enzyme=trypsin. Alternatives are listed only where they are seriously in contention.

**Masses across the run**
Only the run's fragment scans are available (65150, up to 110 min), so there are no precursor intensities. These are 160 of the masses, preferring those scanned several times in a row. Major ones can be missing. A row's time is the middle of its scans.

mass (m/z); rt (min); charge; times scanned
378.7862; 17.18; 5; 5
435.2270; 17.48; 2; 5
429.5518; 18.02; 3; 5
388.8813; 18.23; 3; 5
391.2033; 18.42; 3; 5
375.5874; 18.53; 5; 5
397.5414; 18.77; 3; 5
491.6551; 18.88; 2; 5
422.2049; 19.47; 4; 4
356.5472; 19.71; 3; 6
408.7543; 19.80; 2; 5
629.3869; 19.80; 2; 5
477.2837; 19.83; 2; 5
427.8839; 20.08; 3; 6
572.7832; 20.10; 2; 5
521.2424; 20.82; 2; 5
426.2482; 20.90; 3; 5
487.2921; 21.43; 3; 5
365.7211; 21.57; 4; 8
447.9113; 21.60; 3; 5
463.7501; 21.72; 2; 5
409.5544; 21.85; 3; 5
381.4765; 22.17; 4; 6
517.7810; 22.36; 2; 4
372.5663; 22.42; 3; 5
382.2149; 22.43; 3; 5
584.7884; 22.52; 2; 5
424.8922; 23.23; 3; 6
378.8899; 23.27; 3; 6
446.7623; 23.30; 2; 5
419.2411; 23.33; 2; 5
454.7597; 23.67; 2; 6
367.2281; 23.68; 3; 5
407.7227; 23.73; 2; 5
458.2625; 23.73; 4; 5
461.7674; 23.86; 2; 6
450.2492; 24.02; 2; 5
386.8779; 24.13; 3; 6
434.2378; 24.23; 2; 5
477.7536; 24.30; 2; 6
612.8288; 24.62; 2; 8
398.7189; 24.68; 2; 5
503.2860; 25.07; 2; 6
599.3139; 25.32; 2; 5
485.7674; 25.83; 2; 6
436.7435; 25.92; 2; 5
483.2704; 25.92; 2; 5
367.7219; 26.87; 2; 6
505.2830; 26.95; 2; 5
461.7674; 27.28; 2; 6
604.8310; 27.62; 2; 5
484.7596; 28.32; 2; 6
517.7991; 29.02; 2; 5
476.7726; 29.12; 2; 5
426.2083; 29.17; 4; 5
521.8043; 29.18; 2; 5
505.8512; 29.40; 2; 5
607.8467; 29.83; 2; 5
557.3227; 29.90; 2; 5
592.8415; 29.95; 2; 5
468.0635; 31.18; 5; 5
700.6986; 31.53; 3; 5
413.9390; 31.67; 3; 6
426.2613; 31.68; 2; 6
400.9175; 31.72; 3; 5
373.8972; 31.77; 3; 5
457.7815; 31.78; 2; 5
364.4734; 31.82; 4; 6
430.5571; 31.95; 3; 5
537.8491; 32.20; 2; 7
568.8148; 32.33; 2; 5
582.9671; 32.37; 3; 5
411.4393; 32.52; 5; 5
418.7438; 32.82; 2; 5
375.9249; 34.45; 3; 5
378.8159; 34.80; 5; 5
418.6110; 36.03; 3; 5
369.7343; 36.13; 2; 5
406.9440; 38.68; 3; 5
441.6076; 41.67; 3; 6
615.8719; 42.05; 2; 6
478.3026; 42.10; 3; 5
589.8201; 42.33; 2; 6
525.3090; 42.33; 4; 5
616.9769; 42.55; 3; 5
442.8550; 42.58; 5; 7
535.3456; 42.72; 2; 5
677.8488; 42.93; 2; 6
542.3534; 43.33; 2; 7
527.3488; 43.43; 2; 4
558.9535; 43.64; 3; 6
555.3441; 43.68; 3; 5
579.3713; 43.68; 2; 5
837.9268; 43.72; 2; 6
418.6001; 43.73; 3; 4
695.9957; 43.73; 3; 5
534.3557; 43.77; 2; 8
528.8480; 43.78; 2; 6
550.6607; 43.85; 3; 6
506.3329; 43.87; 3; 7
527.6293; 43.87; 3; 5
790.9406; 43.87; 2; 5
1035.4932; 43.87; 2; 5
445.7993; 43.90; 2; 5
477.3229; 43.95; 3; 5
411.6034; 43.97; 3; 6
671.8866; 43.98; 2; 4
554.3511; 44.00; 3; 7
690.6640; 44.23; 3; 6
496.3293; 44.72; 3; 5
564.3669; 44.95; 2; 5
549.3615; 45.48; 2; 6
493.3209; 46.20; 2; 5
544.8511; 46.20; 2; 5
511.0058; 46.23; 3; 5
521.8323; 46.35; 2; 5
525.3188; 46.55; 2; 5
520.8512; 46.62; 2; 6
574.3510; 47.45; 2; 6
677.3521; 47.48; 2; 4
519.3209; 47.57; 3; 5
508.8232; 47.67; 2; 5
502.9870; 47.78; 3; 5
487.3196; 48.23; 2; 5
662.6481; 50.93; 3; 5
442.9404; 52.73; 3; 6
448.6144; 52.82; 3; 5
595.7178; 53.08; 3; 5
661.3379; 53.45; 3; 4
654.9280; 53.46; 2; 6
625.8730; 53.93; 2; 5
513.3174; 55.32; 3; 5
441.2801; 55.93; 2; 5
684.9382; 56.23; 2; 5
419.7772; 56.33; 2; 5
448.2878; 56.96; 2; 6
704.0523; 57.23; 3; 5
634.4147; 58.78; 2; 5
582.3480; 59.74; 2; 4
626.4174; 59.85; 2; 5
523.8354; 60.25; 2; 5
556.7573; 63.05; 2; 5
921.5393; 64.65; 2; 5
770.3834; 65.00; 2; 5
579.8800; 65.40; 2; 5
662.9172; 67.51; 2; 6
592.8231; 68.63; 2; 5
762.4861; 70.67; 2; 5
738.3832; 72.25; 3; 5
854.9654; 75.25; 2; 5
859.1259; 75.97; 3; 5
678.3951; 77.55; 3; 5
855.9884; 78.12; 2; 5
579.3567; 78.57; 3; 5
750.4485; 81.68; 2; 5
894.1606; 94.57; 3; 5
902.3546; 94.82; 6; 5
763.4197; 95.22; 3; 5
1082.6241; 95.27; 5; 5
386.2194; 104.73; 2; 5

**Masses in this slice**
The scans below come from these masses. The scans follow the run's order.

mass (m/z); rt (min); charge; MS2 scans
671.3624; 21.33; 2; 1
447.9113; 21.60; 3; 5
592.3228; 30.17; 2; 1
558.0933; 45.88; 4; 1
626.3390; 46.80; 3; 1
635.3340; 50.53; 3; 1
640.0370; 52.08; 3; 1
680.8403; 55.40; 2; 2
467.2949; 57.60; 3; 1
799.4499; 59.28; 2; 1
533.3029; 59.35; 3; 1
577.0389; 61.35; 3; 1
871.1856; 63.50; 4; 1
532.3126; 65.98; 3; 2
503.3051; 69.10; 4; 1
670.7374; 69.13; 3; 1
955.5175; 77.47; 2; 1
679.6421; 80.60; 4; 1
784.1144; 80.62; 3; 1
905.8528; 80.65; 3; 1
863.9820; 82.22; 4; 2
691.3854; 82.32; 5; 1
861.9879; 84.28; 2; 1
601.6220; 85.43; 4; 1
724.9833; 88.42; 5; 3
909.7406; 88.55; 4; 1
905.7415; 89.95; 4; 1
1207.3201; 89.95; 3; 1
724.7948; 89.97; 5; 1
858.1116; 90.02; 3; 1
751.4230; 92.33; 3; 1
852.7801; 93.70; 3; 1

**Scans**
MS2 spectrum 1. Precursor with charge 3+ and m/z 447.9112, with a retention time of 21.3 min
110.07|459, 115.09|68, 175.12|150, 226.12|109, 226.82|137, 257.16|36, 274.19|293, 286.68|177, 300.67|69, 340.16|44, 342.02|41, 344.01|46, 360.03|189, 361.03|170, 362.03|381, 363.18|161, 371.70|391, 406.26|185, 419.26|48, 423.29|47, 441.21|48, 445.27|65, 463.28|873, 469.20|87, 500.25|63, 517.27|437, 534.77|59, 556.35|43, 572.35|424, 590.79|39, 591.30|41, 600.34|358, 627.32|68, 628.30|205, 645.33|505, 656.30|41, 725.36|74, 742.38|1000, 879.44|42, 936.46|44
Top hit: (tmtpro)-TGHPQNEVR
Confidence in the match: very high
Fragment matches: y1 (175.12); y2 (274.19); y4 (517.27); y5 (645.33); y6 (742.38); y6++ (371.70); y7 (879.44); y8 (936.46); b1 (406.26); b2 (463.28); b3 (600.34); b3++ (300.67); b7++ (534.77); y2-NH3 (257.16); y4-NH3 (500.25); y5-H2O (627.32); y5-NH3 (628.30); y6-NH3 (725.36); y6-NH3++ (363.18); b2-H2O (445.27); a3 (572.35); internal PQ (226.12); internal PQN (340.16); internal PQNE (469.20); immonium H (110.07)

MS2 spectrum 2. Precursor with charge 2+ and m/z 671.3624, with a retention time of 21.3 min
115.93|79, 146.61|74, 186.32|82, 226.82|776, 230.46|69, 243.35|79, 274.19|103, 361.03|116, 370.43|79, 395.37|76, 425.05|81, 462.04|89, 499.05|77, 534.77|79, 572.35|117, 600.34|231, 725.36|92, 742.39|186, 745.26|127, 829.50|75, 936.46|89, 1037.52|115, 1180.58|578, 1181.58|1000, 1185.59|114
The same neutral mass as scan 1, at another charge and at about the same time. Shared peaks include that scan's b3, b7++, y2, y6 and y8.
Top hit: (tmtpro)-TGHPQNEVR
Confidence in the match: high
Fragment matches: y2 (274.19); y6 (742.39); y8 (936.46); b3 (600.34); b7++ (534.77); y6-NH3 (725.36); a3 (572.35)

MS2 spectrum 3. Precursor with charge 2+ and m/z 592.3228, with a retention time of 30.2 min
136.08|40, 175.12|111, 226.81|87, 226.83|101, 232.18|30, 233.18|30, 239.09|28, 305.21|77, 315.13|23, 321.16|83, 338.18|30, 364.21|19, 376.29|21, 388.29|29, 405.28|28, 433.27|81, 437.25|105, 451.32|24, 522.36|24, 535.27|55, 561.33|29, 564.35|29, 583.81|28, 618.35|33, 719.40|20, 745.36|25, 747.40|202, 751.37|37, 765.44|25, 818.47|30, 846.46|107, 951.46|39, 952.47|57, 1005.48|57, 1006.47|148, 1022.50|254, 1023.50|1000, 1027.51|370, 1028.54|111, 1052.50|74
Top hit: (tmtpro)-QQGEVYR
Confidence in the match: very high
Fragment matches: y1 (175.12); y2 (338.18); y3 (437.25); y6 (751.37); b1 (433.27); b2 (561.33); b3 (618.35); b4 (747.40); b5 (846.46); y2-NH3 (321.16); a1 (405.28); a4 (719.40); a5 (818.47); parent-NH3++ (583.81); internal QGE (315.13); immonium Y (136.08); cleaved tag (305.21)

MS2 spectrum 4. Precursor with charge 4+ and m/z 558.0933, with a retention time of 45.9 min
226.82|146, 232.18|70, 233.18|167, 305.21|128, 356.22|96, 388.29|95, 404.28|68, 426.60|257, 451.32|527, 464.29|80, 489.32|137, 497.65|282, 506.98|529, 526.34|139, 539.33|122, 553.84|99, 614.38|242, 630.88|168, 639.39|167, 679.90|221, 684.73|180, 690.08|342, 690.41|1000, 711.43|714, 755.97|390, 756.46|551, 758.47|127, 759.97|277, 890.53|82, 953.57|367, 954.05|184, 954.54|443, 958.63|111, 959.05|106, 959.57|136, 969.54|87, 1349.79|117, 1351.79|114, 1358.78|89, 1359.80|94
Top hit: (tmtpro)-TRK(tmtpro)PGEIQPYK(tmtpro)
Confidence in the match: moderate
Fragment matches: y1 (451.32); y2 (614.38); y3 (711.43); y3++ (356.22); b6++ (639.39); b6+++ (426.60); b7+++ (464.29); b8++ (759.97); b8+++ (506.98); b9+++ (539.33); b3-NH3++ (489.32); b6-NH3++ (630.88); parent-NH3++++ (553.84); cleaved tag (305.21)

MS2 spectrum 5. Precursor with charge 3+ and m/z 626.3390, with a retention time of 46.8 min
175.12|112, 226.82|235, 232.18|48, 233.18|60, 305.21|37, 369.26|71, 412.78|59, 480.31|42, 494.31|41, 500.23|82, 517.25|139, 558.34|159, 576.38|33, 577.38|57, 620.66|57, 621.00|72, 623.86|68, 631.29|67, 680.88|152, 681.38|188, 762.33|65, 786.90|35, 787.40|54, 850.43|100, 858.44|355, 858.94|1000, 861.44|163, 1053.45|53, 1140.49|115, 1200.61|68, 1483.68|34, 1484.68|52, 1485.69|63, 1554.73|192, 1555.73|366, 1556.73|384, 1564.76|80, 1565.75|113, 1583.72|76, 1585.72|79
Top hit: (tmtpro)-K(tmtpro)SYQMNPMNR
Confidence in the match: very high
Fragment matches: y1 (175.12); y4 (517.25); y5 (631.29); y6 (762.33); y8 (1053.45); y9 (1140.49); b1++ (369.26); b2++ (412.78); b3++ (494.31); b4++ (558.34); b5++ (623.86); b6++ (680.88); y4-NH3 (500.23); parent-NH3+++ (620.66); cleaved tag (305.21); parent-NH3+++ isotope (621.00); b6++ isotope (681.38)

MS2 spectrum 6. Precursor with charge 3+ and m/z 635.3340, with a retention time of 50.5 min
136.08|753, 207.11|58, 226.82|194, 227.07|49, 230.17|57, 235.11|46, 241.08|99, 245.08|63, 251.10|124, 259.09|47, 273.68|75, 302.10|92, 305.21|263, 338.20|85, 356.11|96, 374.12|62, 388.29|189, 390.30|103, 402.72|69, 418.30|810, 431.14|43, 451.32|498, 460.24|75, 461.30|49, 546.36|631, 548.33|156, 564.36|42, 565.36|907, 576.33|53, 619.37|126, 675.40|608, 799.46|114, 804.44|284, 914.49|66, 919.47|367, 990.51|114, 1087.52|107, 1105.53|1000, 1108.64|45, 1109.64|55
Top hit: (tmtpro)-IQEEDADYANK(tmtpro)
Confidence in the match: very high
Fragment matches: y1 (451.32); y2 (565.36); y4 (799.46); y5 (914.49); b1 (418.30); b2 (546.36); b3 (675.40); b4 (804.44); b5 (919.47); b6 (990.51); b7 (1105.53); y2-NH3 (548.33); y3-NH3 (619.37); b7-H2O (1087.52); a1 (390.30); internal YA-CO (207.11); internal ED-H2O (227.07); internal YA (235.11); internal EE-H2O (241.08); internal ED (245.08); internal EE (259.09); internal DAD (302.10); internal EED-H2O (356.11); internal EED (374.12); internal EDAD (431.14); immonium Y (136.08); cleaved tag (305.21)

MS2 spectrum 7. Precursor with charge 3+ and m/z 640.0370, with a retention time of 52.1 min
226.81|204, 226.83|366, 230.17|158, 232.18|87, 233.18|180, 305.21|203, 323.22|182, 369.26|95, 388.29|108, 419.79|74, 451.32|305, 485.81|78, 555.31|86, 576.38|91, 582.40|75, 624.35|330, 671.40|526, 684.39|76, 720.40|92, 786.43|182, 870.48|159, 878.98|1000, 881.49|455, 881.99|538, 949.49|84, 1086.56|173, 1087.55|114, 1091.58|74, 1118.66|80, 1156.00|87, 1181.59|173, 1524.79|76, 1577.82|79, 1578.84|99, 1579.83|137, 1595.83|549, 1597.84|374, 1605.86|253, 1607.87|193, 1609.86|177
Top hit: (tmtpro)-K(tmtpro)TMYDGYK(tmtpro)
Confidence in the match: very high
Fragment matches: y1 (451.32); y3 (671.40); y4 (786.43); y5 (949.49); y7 (1181.59); b1++ (369.26); b2++ (419.79); b5++ (624.35); cleaved tag (305.21)

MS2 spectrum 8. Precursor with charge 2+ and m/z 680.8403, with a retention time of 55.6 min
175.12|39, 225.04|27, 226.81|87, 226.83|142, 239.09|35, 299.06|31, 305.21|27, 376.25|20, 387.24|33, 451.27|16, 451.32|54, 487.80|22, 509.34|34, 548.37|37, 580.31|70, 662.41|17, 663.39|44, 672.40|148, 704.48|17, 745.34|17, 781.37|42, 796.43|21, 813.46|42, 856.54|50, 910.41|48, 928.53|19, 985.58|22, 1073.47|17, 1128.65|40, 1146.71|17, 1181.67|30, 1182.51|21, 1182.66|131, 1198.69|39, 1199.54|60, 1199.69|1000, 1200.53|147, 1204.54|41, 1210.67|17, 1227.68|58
Top hit: (tmtpro)-TEMDEYIR
Confidence in the match: high
Fragment matches: y1 (175.12); y3 (451.27); y4 (580.31); b4 (781.37); b5 (910.41); b6 (1073.47); cleaved tag (305.21)

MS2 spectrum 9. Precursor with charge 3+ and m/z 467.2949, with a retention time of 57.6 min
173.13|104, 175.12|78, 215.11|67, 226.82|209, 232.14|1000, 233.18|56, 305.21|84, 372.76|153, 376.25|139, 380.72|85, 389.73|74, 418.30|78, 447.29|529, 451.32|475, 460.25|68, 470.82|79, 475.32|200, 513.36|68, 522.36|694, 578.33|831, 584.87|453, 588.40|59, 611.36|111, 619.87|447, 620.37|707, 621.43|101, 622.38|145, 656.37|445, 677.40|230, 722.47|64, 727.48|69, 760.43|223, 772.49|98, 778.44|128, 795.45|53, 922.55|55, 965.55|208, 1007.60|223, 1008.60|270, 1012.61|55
Top hit: (tmtpro)-IGIRPVIDGR
Confidence in the match: very high
Fragment matches: y1 (175.12); y2 (232.14); y4 (460.25); y6 (656.37); b1 (418.30); b2 (475.32); b3 (588.40); b4++ (372.76); b6++ (470.82); b8++ (584.87); y2-NH3 (215.11); y7-NH3 (795.45); y9-NH3 (965.55); b4-NH3 (727.48); cleaved tag (305.21)
Likely interfering peptide: (tmtpro)-AAMVTVAK(tmtpro) (3+, m/z 466.96): b2 (447.29); y1 (451.32); y2 (522.36); b3 (578.33); y3 (621.43); b4 (677.40); y4 (722.47); b5 (778.44)

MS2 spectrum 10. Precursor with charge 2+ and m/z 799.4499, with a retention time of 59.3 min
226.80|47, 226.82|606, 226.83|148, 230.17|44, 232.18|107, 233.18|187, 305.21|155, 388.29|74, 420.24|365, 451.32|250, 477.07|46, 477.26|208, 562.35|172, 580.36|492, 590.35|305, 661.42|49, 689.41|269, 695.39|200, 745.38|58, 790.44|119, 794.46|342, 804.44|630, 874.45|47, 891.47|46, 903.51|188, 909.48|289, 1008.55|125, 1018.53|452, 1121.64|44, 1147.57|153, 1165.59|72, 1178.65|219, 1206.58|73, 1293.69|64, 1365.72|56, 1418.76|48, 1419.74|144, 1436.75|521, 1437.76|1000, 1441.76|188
Top hit: (tmtpro)-DGLVDVDEK(tmtpro)
Confidence in the match: very high
Fragment matches: y1 (451.32); y2 (580.36); y3 (695.39); y4 (794.46); y5 (909.48); y6 (1008.55); y7 (1121.64); y8 (1178.65); b1 (420.24); b2 (477.26); b3 (590.35); b4 (689.41); b5 (804.44); b6 (903.51); b7 (1018.53); b8 (1147.57); y5-H2O (891.47); a3 (562.35); a4 (661.42); parent-H2O++ (790.44); cleaved tag (305.21)

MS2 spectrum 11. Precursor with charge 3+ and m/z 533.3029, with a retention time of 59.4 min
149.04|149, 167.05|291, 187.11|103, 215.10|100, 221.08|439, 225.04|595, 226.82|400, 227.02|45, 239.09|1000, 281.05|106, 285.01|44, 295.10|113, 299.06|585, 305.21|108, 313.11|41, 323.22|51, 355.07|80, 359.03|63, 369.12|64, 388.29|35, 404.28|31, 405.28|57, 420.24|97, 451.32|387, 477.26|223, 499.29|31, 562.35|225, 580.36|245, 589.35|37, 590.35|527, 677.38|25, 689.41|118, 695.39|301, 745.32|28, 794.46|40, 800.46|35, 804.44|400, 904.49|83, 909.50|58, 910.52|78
The same neutral mass as scan 10, at another charge and at about the same time. Recurring here: scan 10's b2, b3, b4, b5, y1, y2, y3 and y4.
Top hit: (tmtpro)-DGLVDVDEK(tmtpro)
Confidence in the match: very high
Fragment matches: y1 (451.32); y2 (580.36); y3 (695.39); y4 (794.46); b1 (420.24); b2 (477.26); b3 (590.35); b4 (689.41); b5 (804.44); y3-H2O (677.38); a3 (562.35); cleaved tag (305.21)

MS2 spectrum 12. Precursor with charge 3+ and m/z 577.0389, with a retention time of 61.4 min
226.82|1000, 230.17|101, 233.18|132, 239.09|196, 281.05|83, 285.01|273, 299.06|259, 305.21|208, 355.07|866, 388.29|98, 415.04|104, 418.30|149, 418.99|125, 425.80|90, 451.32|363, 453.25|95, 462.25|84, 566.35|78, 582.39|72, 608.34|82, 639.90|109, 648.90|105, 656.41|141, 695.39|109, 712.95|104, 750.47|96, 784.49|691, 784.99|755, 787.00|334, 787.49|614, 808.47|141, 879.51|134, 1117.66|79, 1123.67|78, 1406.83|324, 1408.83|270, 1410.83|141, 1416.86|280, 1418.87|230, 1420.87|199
Top hit: (tmtpro)-LK(tmtpro)ALEDK(tmtpro)
Confidence in the match: high
Fragment matches: y1 (451.32); y2 (566.35); y3 (695.39); y4 (808.47); y5 (879.51); y6++ (656.41); b1 (418.30); b2++ (425.80); b5++ (582.39); b6++ (639.90); cleaved tag (305.21)

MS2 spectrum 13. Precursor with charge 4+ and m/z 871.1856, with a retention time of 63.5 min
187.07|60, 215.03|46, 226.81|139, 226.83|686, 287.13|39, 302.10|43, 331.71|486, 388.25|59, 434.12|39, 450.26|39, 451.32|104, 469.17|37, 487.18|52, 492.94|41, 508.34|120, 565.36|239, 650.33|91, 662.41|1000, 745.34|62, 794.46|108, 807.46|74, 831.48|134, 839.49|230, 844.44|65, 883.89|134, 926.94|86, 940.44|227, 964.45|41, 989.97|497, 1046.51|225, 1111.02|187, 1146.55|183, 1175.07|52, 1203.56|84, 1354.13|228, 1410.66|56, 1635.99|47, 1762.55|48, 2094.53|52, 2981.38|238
Top hit: (tmtpro)-ESEPSESESRPSC(cam)LVIEAGGEGDLPGGK(tmtpro)
Confidence in the match: very high
Fragment matches: y1 (451.32); y2 (508.34); y3 (565.36); y4 (662.41); y4++ (331.71); y5++ (388.25); b3 (650.33); b13++ (883.89); b14++ (940.44); b15++ (989.97); b16++ (1046.51); b17++ (1111.02); b18++ (1146.55); b19++ (1175.07); b20++ (1203.56); b23++ (1354.13); b24++ (1410.66); internal GE (187.07); internal EGD (302.10)

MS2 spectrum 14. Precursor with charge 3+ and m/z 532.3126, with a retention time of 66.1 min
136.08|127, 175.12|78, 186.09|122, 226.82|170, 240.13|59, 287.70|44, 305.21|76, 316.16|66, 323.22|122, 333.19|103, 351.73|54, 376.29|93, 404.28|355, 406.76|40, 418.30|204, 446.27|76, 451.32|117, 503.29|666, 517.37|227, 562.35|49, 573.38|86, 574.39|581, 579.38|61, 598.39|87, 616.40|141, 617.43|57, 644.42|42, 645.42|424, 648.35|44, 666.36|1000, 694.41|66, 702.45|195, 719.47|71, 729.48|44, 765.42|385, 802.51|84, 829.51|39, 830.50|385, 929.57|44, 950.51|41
Top hit: (tmtpro)-VIGAGQVYGLSAR
Confidence in the match: very high
Fragment matches: y1 (175.12); y3 (333.19); y4 (446.27); y5 (503.29); y6 (666.36); y7 (765.42); y9 (950.51); b1 (404.28); b2 (517.37); b3 (574.39); b4 (645.42); b5 (702.45); b6 (830.50); b7 (929.57); y3-NH3 (316.16); a1 (376.29); a4 (617.43); a6 (802.51); internal GQ (186.09); immonium Y (136.08); cleaved tag (305.21)

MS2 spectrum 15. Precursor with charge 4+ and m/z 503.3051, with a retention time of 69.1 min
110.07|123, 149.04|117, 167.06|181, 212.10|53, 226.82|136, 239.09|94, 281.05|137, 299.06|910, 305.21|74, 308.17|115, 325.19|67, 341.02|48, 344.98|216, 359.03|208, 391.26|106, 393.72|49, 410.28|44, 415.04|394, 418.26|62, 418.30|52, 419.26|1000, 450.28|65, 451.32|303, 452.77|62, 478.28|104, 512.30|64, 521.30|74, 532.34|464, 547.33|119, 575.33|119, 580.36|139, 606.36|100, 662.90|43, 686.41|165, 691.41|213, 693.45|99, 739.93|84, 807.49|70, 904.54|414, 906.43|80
Top hit: (tmtpro)-NLPGIGLHPNLEK(tmtpro)
Confidence in the match: very high
Fragment matches: y1 (451.32); y2 (580.36); y3 (693.45); y4 (807.49); y5 (904.54); y5++ (452.77); y6++ (521.30); y8++ (606.36); y9++ (662.90); y10++ (691.41); y11++ (739.93); b1 (419.26); b2 (532.34); b4 (686.41); y6-H2O++ (512.30); a1 (391.26); internal PN (212.10); internal GLH (308.17); internal PNL (325.19); internal PGIGLH (575.33); immonium H (110.07); cleaved tag (305.21)

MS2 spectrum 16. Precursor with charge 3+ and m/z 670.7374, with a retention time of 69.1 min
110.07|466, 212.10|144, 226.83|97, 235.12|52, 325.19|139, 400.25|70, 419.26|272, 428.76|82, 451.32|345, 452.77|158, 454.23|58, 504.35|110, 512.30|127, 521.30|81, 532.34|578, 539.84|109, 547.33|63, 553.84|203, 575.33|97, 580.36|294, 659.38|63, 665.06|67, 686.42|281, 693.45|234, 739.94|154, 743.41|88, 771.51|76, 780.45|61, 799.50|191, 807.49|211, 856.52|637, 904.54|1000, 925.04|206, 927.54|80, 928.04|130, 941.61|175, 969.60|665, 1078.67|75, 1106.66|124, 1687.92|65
The same neutral mass as scan 15, in a different charge state and at about the same time. Recurring here: scan 15's y1, y2, y3, y4, y5, y5++, y6++ and y11++.
Top hit: (tmtpro)-NLPGIGLHPNLEK(tmtpro)
Confidence in the match: very high
Fragment matches: y1 (451.32); y2 (580.36); y3 (693.45); y4 (807.49); y5 (904.54); y5++ (452.77); y6++ (521.30); y11++ (739.94); b1 (419.26); b2 (532.34); b4 (686.42); b5 (799.50); b6 (856.52); b7 (969.60); b8 (1106.66); b8++ (553.84); b10++ (659.38); b12++ (780.45); y6-H2O++ (512.30); a2 (504.35); a5 (771.51); a7 (941.61); a8 (1078.67); parent-NH3+++ (665.06); internal PN (212.10); internal HP (235.12); internal PNL (325.19); internal PNLE (454.23); internal PGIGLH (575.33); immonium H (110.07)

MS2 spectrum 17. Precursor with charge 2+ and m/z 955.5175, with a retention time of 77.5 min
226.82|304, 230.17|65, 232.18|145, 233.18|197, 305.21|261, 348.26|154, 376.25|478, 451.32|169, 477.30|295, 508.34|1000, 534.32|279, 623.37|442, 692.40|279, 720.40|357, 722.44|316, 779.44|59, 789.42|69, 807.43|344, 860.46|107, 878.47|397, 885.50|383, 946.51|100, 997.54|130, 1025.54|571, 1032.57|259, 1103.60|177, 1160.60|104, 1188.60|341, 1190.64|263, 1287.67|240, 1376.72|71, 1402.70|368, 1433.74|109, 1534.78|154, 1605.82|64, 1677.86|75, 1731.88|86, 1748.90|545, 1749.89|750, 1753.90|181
Top hit: (tmtpro)-ATGWSAFYVDGK(tmtpro)
Confidence in the match: very high
Fragment matches: y1 (451.32); y2 (508.34); y3 (623.37); y4 (722.44); y5 (885.50); y6 (1032.57); y7 (1103.60); y8 (1190.64); y9 (1376.72); y10 (1433.74); y11 (1534.78); b1 (376.25); b2 (477.30); b3 (534.32); b4 (720.40); b5 (807.43); b6 (878.47); b7 (1025.54); b8 (1188.60); b9 (1287.67); b10 (1402.70); b5-H2O (789.42); b6-H2O (860.46); a1 (348.26); a4 (692.40); a5 (779.44); a7 (997.54); a8 (1160.60); parent-H2O++ (946.51); cleaved tag (305.21)

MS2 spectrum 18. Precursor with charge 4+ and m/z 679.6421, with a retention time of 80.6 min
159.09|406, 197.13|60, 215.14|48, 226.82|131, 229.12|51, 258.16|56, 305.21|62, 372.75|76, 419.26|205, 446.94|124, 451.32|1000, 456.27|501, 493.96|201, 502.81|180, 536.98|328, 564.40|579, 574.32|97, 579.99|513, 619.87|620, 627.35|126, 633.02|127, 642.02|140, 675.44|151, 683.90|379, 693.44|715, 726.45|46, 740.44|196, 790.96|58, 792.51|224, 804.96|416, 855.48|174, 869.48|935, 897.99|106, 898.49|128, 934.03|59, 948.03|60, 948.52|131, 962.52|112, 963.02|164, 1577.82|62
Top hit: (tmtpro)-LAVRPYPHQLEEWVELK(tmtpro)
Confidence in the match: very high
Fragment matches: y1 (451.32); y2 (564.40); y3 (693.44); y4 (792.51); b4++ (372.75); b6++ (502.81); b8++ (619.87); b9++ (683.90); b9+++ (456.27); b10++ (740.44); b10+++ (493.96); b11++ (804.96); b11+++ (536.98); b12++ (869.48); b12+++ (579.99); b13++ (962.52); b13+++ (642.02); y3-H2O (675.44); internal VE (229.12); immonium W (159.09); cleaved tag (305.21); b13++ isotope (963.02)

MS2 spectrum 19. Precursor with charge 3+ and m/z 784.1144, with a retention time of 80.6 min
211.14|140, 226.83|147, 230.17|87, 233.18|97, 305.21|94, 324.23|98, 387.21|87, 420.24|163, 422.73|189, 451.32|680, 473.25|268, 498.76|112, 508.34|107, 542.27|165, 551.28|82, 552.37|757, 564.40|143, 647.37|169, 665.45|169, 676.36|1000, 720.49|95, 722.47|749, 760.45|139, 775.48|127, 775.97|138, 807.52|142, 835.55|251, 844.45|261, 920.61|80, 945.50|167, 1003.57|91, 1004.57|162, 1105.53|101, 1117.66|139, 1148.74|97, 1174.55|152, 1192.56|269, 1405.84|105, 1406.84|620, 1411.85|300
Top hit: (tmtpro)-EGGQPATC(cam)SPLLLGITK(tmtpro)
Confidence in the match: very high
Fragment matches: y1 (451.32); y2 (552.37); y3 (665.45); y4 (722.47); y5 (835.55); y10 (1405.84); b4 (676.36); b6 (844.45); b7 (945.50); b8 (1105.53); b9 (1192.56); y3-H2O++ (324.23); b9-H2O (1174.55); internal PL (211.14); cleaved tag (305.21)
Likely interfering peptide: (tmtpro)-DNLLSGVLK(tmtpro) (2+, m/z 783.99): y2 (564.40); b3 (647.37); y4 (720.49); b4 (760.45); y5 (807.52); y6 (920.61); b7 (1003.57)

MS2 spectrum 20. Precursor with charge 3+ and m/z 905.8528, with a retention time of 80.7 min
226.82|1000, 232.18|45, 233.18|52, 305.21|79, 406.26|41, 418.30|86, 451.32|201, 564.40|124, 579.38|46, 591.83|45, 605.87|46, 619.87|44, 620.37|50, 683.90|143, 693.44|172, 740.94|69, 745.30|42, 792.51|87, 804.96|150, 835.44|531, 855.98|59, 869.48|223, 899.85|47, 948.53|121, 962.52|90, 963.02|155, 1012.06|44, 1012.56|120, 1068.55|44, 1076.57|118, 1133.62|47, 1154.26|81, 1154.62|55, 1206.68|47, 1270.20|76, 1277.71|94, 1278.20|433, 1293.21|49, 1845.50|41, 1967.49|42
Same neutral mass as scan 18, in a different charge state and at about the same time. Recurring here: that scan's b9++, b11++, b12++, b13++, y1, y2, y3 and y4.
Top hit: (tmtpro)-LAVRPYPHQLEEWVELK(tmtpro)
Confidence in the match: very high
Fragment matches: y1 (451.32); y2 (564.40); y3 (693.44); y4 (792.51); b1 (418.30); b8++ (619.87); b9++ (683.90); b11++ (804.96); b12++ (869.48); b13++ (962.52); b14++ (1012.06); b15++ (1076.57); parent-H2O+++ (899.85); cleaved tag (305.21); b8++ isotope (620.37); b13++ isotope (963.02)

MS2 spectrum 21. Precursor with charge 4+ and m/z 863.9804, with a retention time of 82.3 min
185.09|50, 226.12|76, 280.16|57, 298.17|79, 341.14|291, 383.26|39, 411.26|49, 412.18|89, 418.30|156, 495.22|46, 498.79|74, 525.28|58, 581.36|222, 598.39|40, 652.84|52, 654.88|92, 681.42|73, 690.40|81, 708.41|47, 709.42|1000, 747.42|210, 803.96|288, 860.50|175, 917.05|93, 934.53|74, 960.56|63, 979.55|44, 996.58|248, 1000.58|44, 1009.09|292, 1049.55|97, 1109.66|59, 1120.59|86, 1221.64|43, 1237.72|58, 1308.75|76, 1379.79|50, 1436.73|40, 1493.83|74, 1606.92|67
Top hit: (tmtpro)-LYQPQDATTNPSLILNAAQIPEYRK(tmtpro)
Confidence in the match: very high
Fragment matches: y5 (996.58); y5++ (498.79); y6 (1109.66); y7 (1237.72); y8 (1308.75); y8++ (654.88); y9 (1379.79); y9++ (690.40); y10 (1493.83); y10++ (747.42); y11 (1606.92); y11++ (803.96); y12++ (860.50); y13++ (917.05); y14++ (960.56); y15++ (1009.09); b1 (418.30); b2 (581.36); b3 (709.42); b5 (934.53); b6 (1049.55); b7 (1120.59); b8 (1221.64); b10 (1436.73); y5-NH3 (979.55); y15-NH3++ (1000.58); a3 (681.42); internal PS (185.09); internal QP (226.12); internal PSL-H2O (280.16); internal PSL (298.17); internal PQD (341.14); internal PSLI (411.26); internal PQDA (412.18)

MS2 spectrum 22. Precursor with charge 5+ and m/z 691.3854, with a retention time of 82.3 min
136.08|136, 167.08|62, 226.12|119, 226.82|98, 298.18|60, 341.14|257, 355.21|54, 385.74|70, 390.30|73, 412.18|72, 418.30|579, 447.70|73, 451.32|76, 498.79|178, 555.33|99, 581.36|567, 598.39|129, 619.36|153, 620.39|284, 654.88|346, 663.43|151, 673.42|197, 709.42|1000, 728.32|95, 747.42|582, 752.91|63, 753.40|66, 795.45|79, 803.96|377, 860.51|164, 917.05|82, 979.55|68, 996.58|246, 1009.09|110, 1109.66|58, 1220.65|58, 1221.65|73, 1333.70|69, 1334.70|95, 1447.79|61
The same neutral mass as scan 21, in a different charge state and at about the same time. Recurring here: scan 21's y5++, y6, y8++, y10++, y11++, y12++, y13++ and y15++.
Top hit: (tmtpro)-LYQPQDATTNPSLILNAAQIPEYRK(tmtpro)
Confidence in the match: very high
Fragment matches: y1 (451.32); y3++ (385.74); y5 (996.58); y5++ (498.79); y6 (1109.66); y6++ (555.33); y7++ (619.36); y8++ (654.88); y10++ (747.42); y11++ (803.96); y12++ (860.51); y13++ (917.05); y15++ (1009.09); b1 (418.30); b2 (581.36); b3 (709.42); b8 (1221.65); y5-NH3 (979.55); y11-NH3++ (795.45); a1 (390.30); internal QP (226.12); internal PSL (298.18); internal PQD (341.14); internal PQDA (412.18); immonium Y (136.08)

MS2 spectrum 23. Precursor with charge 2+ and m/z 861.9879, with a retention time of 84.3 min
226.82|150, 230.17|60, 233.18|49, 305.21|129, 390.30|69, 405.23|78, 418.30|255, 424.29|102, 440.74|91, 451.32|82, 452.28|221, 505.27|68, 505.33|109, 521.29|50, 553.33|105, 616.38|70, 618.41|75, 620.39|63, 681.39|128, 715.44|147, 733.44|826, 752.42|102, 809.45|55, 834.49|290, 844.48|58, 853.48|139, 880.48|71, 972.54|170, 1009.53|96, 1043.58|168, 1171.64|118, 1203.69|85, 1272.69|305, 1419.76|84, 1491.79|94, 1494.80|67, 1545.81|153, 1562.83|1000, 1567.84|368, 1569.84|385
Top hit: (tmtpro)-TDYVSLPNLLAGR
Confidence in the match: low
Fragment matches: b2 (521.29); parent-NH3++ (853.48); cleaved tag (305.21)

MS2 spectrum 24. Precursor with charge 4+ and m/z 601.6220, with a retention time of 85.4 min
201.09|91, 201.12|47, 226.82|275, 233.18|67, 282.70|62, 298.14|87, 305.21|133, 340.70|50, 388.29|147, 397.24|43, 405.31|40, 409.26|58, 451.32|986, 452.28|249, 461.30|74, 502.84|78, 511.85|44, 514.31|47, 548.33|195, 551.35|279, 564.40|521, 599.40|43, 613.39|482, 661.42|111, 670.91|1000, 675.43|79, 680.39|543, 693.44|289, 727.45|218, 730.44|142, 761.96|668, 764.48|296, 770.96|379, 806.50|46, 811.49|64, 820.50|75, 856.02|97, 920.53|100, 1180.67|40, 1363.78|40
Top hit: (tmtpro)-FVEIK(tmtpro)DLSVAELK(tmtpro)
Confidence in the match: very high
Fragment matches: y1 (451.32); y2 (564.40); y2++ (282.70); y3 (693.44); y4 (764.48); b1 (452.28); b2 (551.35); b3 (680.39); b5++ (613.39); b6++ (670.91); b7++ (727.45); b8++ (770.96); b9++ (820.50); b10++ (856.02); b11++ (920.53); y3-H2O (675.43); b8-H2O++ (761.96); b9-H2O++ (811.49); internal AE (201.09); internal LS (201.12); internal K(tmtpro)D (548.33); internal IK(tmtpro)D (661.42); cleaved tag (305.21)

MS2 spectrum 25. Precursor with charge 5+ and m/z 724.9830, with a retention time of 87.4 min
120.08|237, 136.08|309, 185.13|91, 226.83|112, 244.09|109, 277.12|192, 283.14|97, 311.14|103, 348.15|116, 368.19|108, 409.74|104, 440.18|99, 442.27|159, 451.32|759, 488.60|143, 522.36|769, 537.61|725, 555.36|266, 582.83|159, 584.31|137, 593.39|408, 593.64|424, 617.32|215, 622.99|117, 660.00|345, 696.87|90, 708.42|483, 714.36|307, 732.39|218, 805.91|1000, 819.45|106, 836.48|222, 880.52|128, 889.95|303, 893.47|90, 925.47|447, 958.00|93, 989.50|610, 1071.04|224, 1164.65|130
Top hit: (tmtpro)-HLPLDFHPMAM(ox)PAAQYFEAIALQDAAK(tmtpro)
Confidence in the match: very high
Fragment matches: y1 (451.32); y2 (522.36); y3 (593.39); y4 (708.42); y5 (836.48); b1 (442.27); b2 (555.36); b5 (880.52); b7 (1164.65); b7++ (582.83); b9++ (696.87); b10++ (732.39); b10+++ (488.60); b11++ (805.91); b11+++ (537.61); b13++ (889.95); b13+++ (593.64); b14++ (925.47); b14+++ (617.32); b15++ (989.50); b15+++ (660.00); b16++ (1071.04); b16+++ (714.36); y5-NH3 (819.45); y5-H2O++ (409.74); internal AI (185.13); internal QD (244.09); internal FE (277.12); internal YF-CO (283.14); internal YF (311.14); internal FEA (348.15); internal PAAQ (368.19); internal YFE (440.18); immonium F (120.08); immonium Y (136.08)

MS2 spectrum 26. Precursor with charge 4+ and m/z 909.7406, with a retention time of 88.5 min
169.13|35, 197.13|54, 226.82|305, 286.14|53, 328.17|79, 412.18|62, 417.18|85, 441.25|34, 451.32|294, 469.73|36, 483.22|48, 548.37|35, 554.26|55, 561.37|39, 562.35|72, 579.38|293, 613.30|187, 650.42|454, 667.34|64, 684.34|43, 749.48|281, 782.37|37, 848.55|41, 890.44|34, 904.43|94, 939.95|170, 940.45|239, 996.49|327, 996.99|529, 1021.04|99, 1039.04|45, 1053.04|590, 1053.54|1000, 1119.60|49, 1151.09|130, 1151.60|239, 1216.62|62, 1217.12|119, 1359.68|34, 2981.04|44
Top hit: (tmtpro)-EQM(ox)SAAGFTLAGADHAIIPVMLGDAVVAQK(tmtpro)
Confidence in the match: high
Fragment matches: y1 (451.32); y2 (579.38); y3 (650.42); y4 (749.48); y5 (848.55); b15++ (904.43); b16++ (939.95); b17++ (996.49); b18++ (1053.04); b20++ (1151.09); b21++ (1216.62); y2-H2O (561.37); y2-NH3 (562.35); internal PV-CO (169.13); internal PV (197.13); internal LGD (286.14); internal PVM (328.17); internal MLGD (417.18); internal IPVM (441.25); internal PVMLGD (613.30); b16++ isotope (940.45); b17++ isotope (996.99); b18++ isotope (1053.54); b20++ isotope (1151.60); b21++ isotope (1217.12)

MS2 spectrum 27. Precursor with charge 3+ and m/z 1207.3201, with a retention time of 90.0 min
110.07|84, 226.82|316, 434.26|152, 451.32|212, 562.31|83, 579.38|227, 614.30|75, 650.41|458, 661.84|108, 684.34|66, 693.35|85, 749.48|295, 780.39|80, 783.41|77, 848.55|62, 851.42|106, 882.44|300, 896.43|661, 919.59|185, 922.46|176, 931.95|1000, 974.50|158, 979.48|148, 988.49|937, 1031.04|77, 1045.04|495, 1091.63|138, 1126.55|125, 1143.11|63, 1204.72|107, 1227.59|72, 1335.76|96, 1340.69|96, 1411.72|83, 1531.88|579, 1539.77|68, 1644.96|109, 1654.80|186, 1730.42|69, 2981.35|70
Relative to scan 26, this peptide measures about 15.99 Da lighter. Shared peaks include scan 26's y1, y2, y3, y4 and y5. Moved by the same mass, divided by the ion's charge: that scan's b15++ to 896.43, b16++ to 931.95, b17++ to 988.49, b18++ to 1045.04, b20++ to 1143.11.
Top hit: (tmtpro)-EQMSAAGFTLAGADHAIIPVMLGDAVVAQK(tmtpro)
Confidence in the match: very high
Fragment matches: y1 (451.32); y2 (579.38); y3 (650.41); y4 (749.48); y5 (848.55); y6 (919.59); y8 (1091.63); y9 (1204.72); y10 (1335.76); y12 (1531.88); y13 (1644.96); b1 (434.26); b2 (562.31); b3 (693.35); b4 (780.39); b5 (851.42); b6 (922.46); b7 (979.48); b8 (1126.55); b9 (1227.59); b10 (1340.69); b11 (1411.72); b13 (1539.77); b14 (1654.80); b15++ (896.43); b16++ (931.95); b17++ (988.49); b18++ (1045.04); b20++ (1143.11); immonium H (110.07)

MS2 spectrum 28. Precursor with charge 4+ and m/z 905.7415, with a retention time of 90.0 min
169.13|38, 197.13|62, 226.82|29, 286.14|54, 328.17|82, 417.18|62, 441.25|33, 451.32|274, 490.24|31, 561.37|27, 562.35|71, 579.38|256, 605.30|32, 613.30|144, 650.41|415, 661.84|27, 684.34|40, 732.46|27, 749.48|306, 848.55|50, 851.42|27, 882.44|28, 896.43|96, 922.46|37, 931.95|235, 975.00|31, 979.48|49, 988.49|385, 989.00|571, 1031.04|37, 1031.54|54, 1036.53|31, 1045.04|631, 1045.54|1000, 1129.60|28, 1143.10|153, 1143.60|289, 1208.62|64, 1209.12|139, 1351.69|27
The same neutral mass as scan 27, in a different charge state and at about the same time. The peaks in common include that scan's b17++, b18++, b20++, y1, y2, y3, y4 and y5.
Top hit: (tmtpro)-EQMSAAGFTLAGADHAIIPVMLGDAVVAQK(tmtpro)
Confidence in the match: high
Fragment matches: y1 (451.32); y2 (579.38); y3 (650.41); y4 (749.48); y5 (848.55); b5 (851.42); b6 (922.46); b7 (979.48); b15++ (896.43); b16++ (931.95); b17++ (988.49); b18++ (1045.04); b20++ (1143.10); b21++ (1208.62); y2-H2O (561.37); y2-NH3 (562.35); y4-NH3 (732.46); b18-NH3++ (1036.53); internal PV-CO (169.13); internal PV (197.13); internal LGD (286.14); internal PVM (328.17); internal MLGD (417.18); internal IPVM (441.25); internal PVMLGD (613.30); b17++ isotope (989.00); b18++ isotope (1045.54); b20++ isotope (1143.60); b21++ isotope (1209.12)

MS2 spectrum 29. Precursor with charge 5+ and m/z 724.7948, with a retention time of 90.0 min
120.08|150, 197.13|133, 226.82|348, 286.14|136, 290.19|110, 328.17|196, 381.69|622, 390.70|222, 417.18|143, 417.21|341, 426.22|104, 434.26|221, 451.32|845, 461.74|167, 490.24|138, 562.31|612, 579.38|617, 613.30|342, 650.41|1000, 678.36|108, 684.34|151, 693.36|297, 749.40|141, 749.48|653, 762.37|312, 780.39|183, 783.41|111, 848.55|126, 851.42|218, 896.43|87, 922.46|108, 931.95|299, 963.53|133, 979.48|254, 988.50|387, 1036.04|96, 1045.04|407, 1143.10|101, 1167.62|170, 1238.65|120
The same neutral mass as scan 28, in a different charge state and at about the same time. Shared peaks include scan 28's b17++, b18++, b20++, y1, y2, y3, y4 and y5.
Top hit: (tmtpro)-EQMSAAGFTLAGADHAIIPVMLGDAVVAQK(tmtpro)
Confidence in the match: very high
Fragment matches: y1 (451.32); y2 (579.38); y2++ (290.19); y3 (650.41); y4 (749.48); y5 (848.55); b1 (434.26); b2 (562.31); b3 (693.36); b4 (780.39); b5 (851.42); b6 (922.46); b7 (979.48); b15++ (896.43); b16++ (931.95); b17++ (988.50); b18++ (1045.04); b20++ (1143.10); b4-H2O (762.37); b18-H2O++ (1036.04); internal PV (197.13); internal LGD (286.14); internal PVM (328.17); internal MLGD (417.18); internal PVMLGD (613.30); immonium F (120.08)

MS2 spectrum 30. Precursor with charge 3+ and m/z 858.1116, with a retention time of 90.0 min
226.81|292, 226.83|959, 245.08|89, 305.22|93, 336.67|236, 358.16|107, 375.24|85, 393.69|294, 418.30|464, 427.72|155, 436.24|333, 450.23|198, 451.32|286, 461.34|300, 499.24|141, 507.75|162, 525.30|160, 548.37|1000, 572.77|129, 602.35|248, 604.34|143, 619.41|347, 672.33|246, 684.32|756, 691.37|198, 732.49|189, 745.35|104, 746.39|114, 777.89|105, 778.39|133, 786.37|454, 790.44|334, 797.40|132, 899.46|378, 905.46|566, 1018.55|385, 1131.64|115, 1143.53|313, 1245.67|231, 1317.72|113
Top hit: (tmtpro)-GYM(ox)NIDELANLLDVSTQTVR
Confidence in the match: very high
Fragment matches: y3 (375.24); y5 (604.34); y6 (691.37); y7 (790.44); y8 (905.46); y9 (1018.55); y10 (1131.64); y11 (1245.67); b2 (525.30); b3 (672.33); b4 (786.37); b5 (899.46); b7 (1143.53); internal IDE (358.16); cleaved tag (305.22)

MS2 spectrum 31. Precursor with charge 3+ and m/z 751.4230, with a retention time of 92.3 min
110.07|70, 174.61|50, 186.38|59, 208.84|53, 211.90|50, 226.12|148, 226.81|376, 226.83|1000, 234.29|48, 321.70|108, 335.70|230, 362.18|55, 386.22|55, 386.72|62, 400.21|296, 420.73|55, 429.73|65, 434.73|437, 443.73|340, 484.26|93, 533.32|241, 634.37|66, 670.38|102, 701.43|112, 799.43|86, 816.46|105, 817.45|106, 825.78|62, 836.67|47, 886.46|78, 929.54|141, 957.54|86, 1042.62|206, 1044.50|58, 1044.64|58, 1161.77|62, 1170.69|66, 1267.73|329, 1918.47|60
Top hit: (tmtpro)-LDHESVPQLIDNLLSVR
Confidence in the match: very high
Fragment matches: y6 (701.43); y7 (816.46); y8 (929.54); y9 (1042.62); y10 (1170.69); y11 (1267.73); y11++ (634.37); b2 (533.32); b3 (670.38); b3++ (335.70); b4 (799.43); b4++ (400.21); b5 (886.46); b5++ (443.73); b5-H2O++ (434.73); b6-H2O++ (484.26); internal PQ (226.12); immonium H (110.07); y7 isotope (817.45)

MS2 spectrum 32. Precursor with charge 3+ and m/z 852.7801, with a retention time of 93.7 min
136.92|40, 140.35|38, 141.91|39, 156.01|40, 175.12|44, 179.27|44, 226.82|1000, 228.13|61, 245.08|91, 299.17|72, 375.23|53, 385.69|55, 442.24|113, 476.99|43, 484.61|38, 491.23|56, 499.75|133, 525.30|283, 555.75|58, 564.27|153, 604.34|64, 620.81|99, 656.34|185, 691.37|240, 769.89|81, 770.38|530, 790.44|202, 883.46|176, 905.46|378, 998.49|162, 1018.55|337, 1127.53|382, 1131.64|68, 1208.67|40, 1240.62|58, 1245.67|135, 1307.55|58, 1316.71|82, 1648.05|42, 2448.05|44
Relative to scan 30, the neutral mass is about 15.99 Da lighter. Recurring here: that scan's y3, y5, y6, y7, y8, y9, y10 and y11. Moved by the same mass: scan 30's b3 to 656.34, b4 to 770.38, b5 to 883.46, b7 to 1127.53.
Top hit: (tmtpro)-GYMNIDELANLLDVSTQTVR
Confidence in the match: very high
Fragment matches: y1 (175.12); y3 (375.23); y5 (604.34); y6 (691.37); y7 (790.44); y8 (905.46); y9 (1018.55); y10 (1131.64); y11 (1245.67); y12 (1316.71); b2 (525.30); b3 (656.34); b4 (770.38); b5 (883.46); b6 (998.49); b7 (1127.53); b8 (1240.62); internal NI (228.13); internal DE (245.08); internal LAN (299.17)

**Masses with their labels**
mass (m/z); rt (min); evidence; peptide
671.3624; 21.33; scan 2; (tmtpro)-TGHPQNEVR
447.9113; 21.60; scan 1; (tmtpro)-TGHPQNEVR
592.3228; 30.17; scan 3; (tmtpro)-QQGEVYR
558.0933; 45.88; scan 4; (tmtpro)-TRK(tmtpro)PGEIQPYK(tmtpro) (uncertain)
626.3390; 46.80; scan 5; (tmtpro)-K(tmtpro)SYQMNPMNR
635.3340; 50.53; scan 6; (tmtpro)-IQEEDADYANK(tmtpro)
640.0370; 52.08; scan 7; (tmtpro)-K(tmtpro)TMYDGYK(tmtpro)
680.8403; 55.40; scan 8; (tmtpro)-TEMDEYIR
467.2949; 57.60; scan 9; (tmtpro)-IGIRPVIDGR
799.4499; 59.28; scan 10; (tmtpro)-DGLVDVDEK(tmtpro)
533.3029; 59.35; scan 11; (tmtpro)-DGLVDVDEK(tmtpro)
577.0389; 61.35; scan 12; (tmtpro)-LK(tmtpro)ALEDK(tmtpro)
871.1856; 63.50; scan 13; (tmtpro)-ESEPSESESRPSC(cam)LVIEAGGEGDLPGGK(tmtpro)
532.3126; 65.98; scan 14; (tmtpro)-VIGAGQVYGLSAR
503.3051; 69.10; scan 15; (tmtpro)-NLPGIGLHPNLEK(tmtpro)
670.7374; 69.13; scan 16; (tmtpro)-NLPGIGLHPNLEK(tmtpro)
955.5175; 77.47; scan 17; (tmtpro)-ATGWSAFYVDGK(tmtpro)
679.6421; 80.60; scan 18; (tmtpro)-LAVRPYPHQLEEWVELK(tmtpro)
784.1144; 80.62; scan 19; (tmtpro)-EGGQPATC(cam)SPLLLGITK(tmtpro)
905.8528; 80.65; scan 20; (tmtpro)-LAVRPYPHQLEEWVELK(tmtpro)
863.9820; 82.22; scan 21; (tmtpro)-LYQPQDATTNPSLILNAAQIPEYRK(tmtpro)
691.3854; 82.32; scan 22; (tmtpro)-LYQPQDATTNPSLILNAAQIPEYRK(tmtpro)
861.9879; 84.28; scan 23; (tmtpro)-TDYVSLPNLLAGR (uncertain)
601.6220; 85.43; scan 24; (tmtpro)-FVEIK(tmtpro)DLSVAELK(tmtpro)
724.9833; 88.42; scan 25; (tmtpro)-HLPLDFHPMAM(ox)PAAQYFEAIALQDAAK(tmtpro)
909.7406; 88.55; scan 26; (tmtpro)-EQM(ox)SAAGFTLAGADHAIIPVMLGDAVVAQK(tmtpro)
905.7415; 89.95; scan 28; (tmtpro)-EQMSAAGFTLAGADHAIIPVMLGDAVVAQK(tmtpro)
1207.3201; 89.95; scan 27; (tmtpro)-EQMSAAGFTLAGADHAIIPVMLGDAVVAQK(tmtpro)
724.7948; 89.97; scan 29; (tmtpro)-EQMSAAGFTLAGADHAIIPVMLGDAVVAQK(tmtpro)
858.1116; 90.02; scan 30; (tmtpro)-GYM(ox)NIDELANLLDVSTQTVR
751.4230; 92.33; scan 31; (tmtpro)-LDHESVPQLIDNLLSVR
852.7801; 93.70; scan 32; (tmtpro)-GYMNIDELANLLDVSTQTVR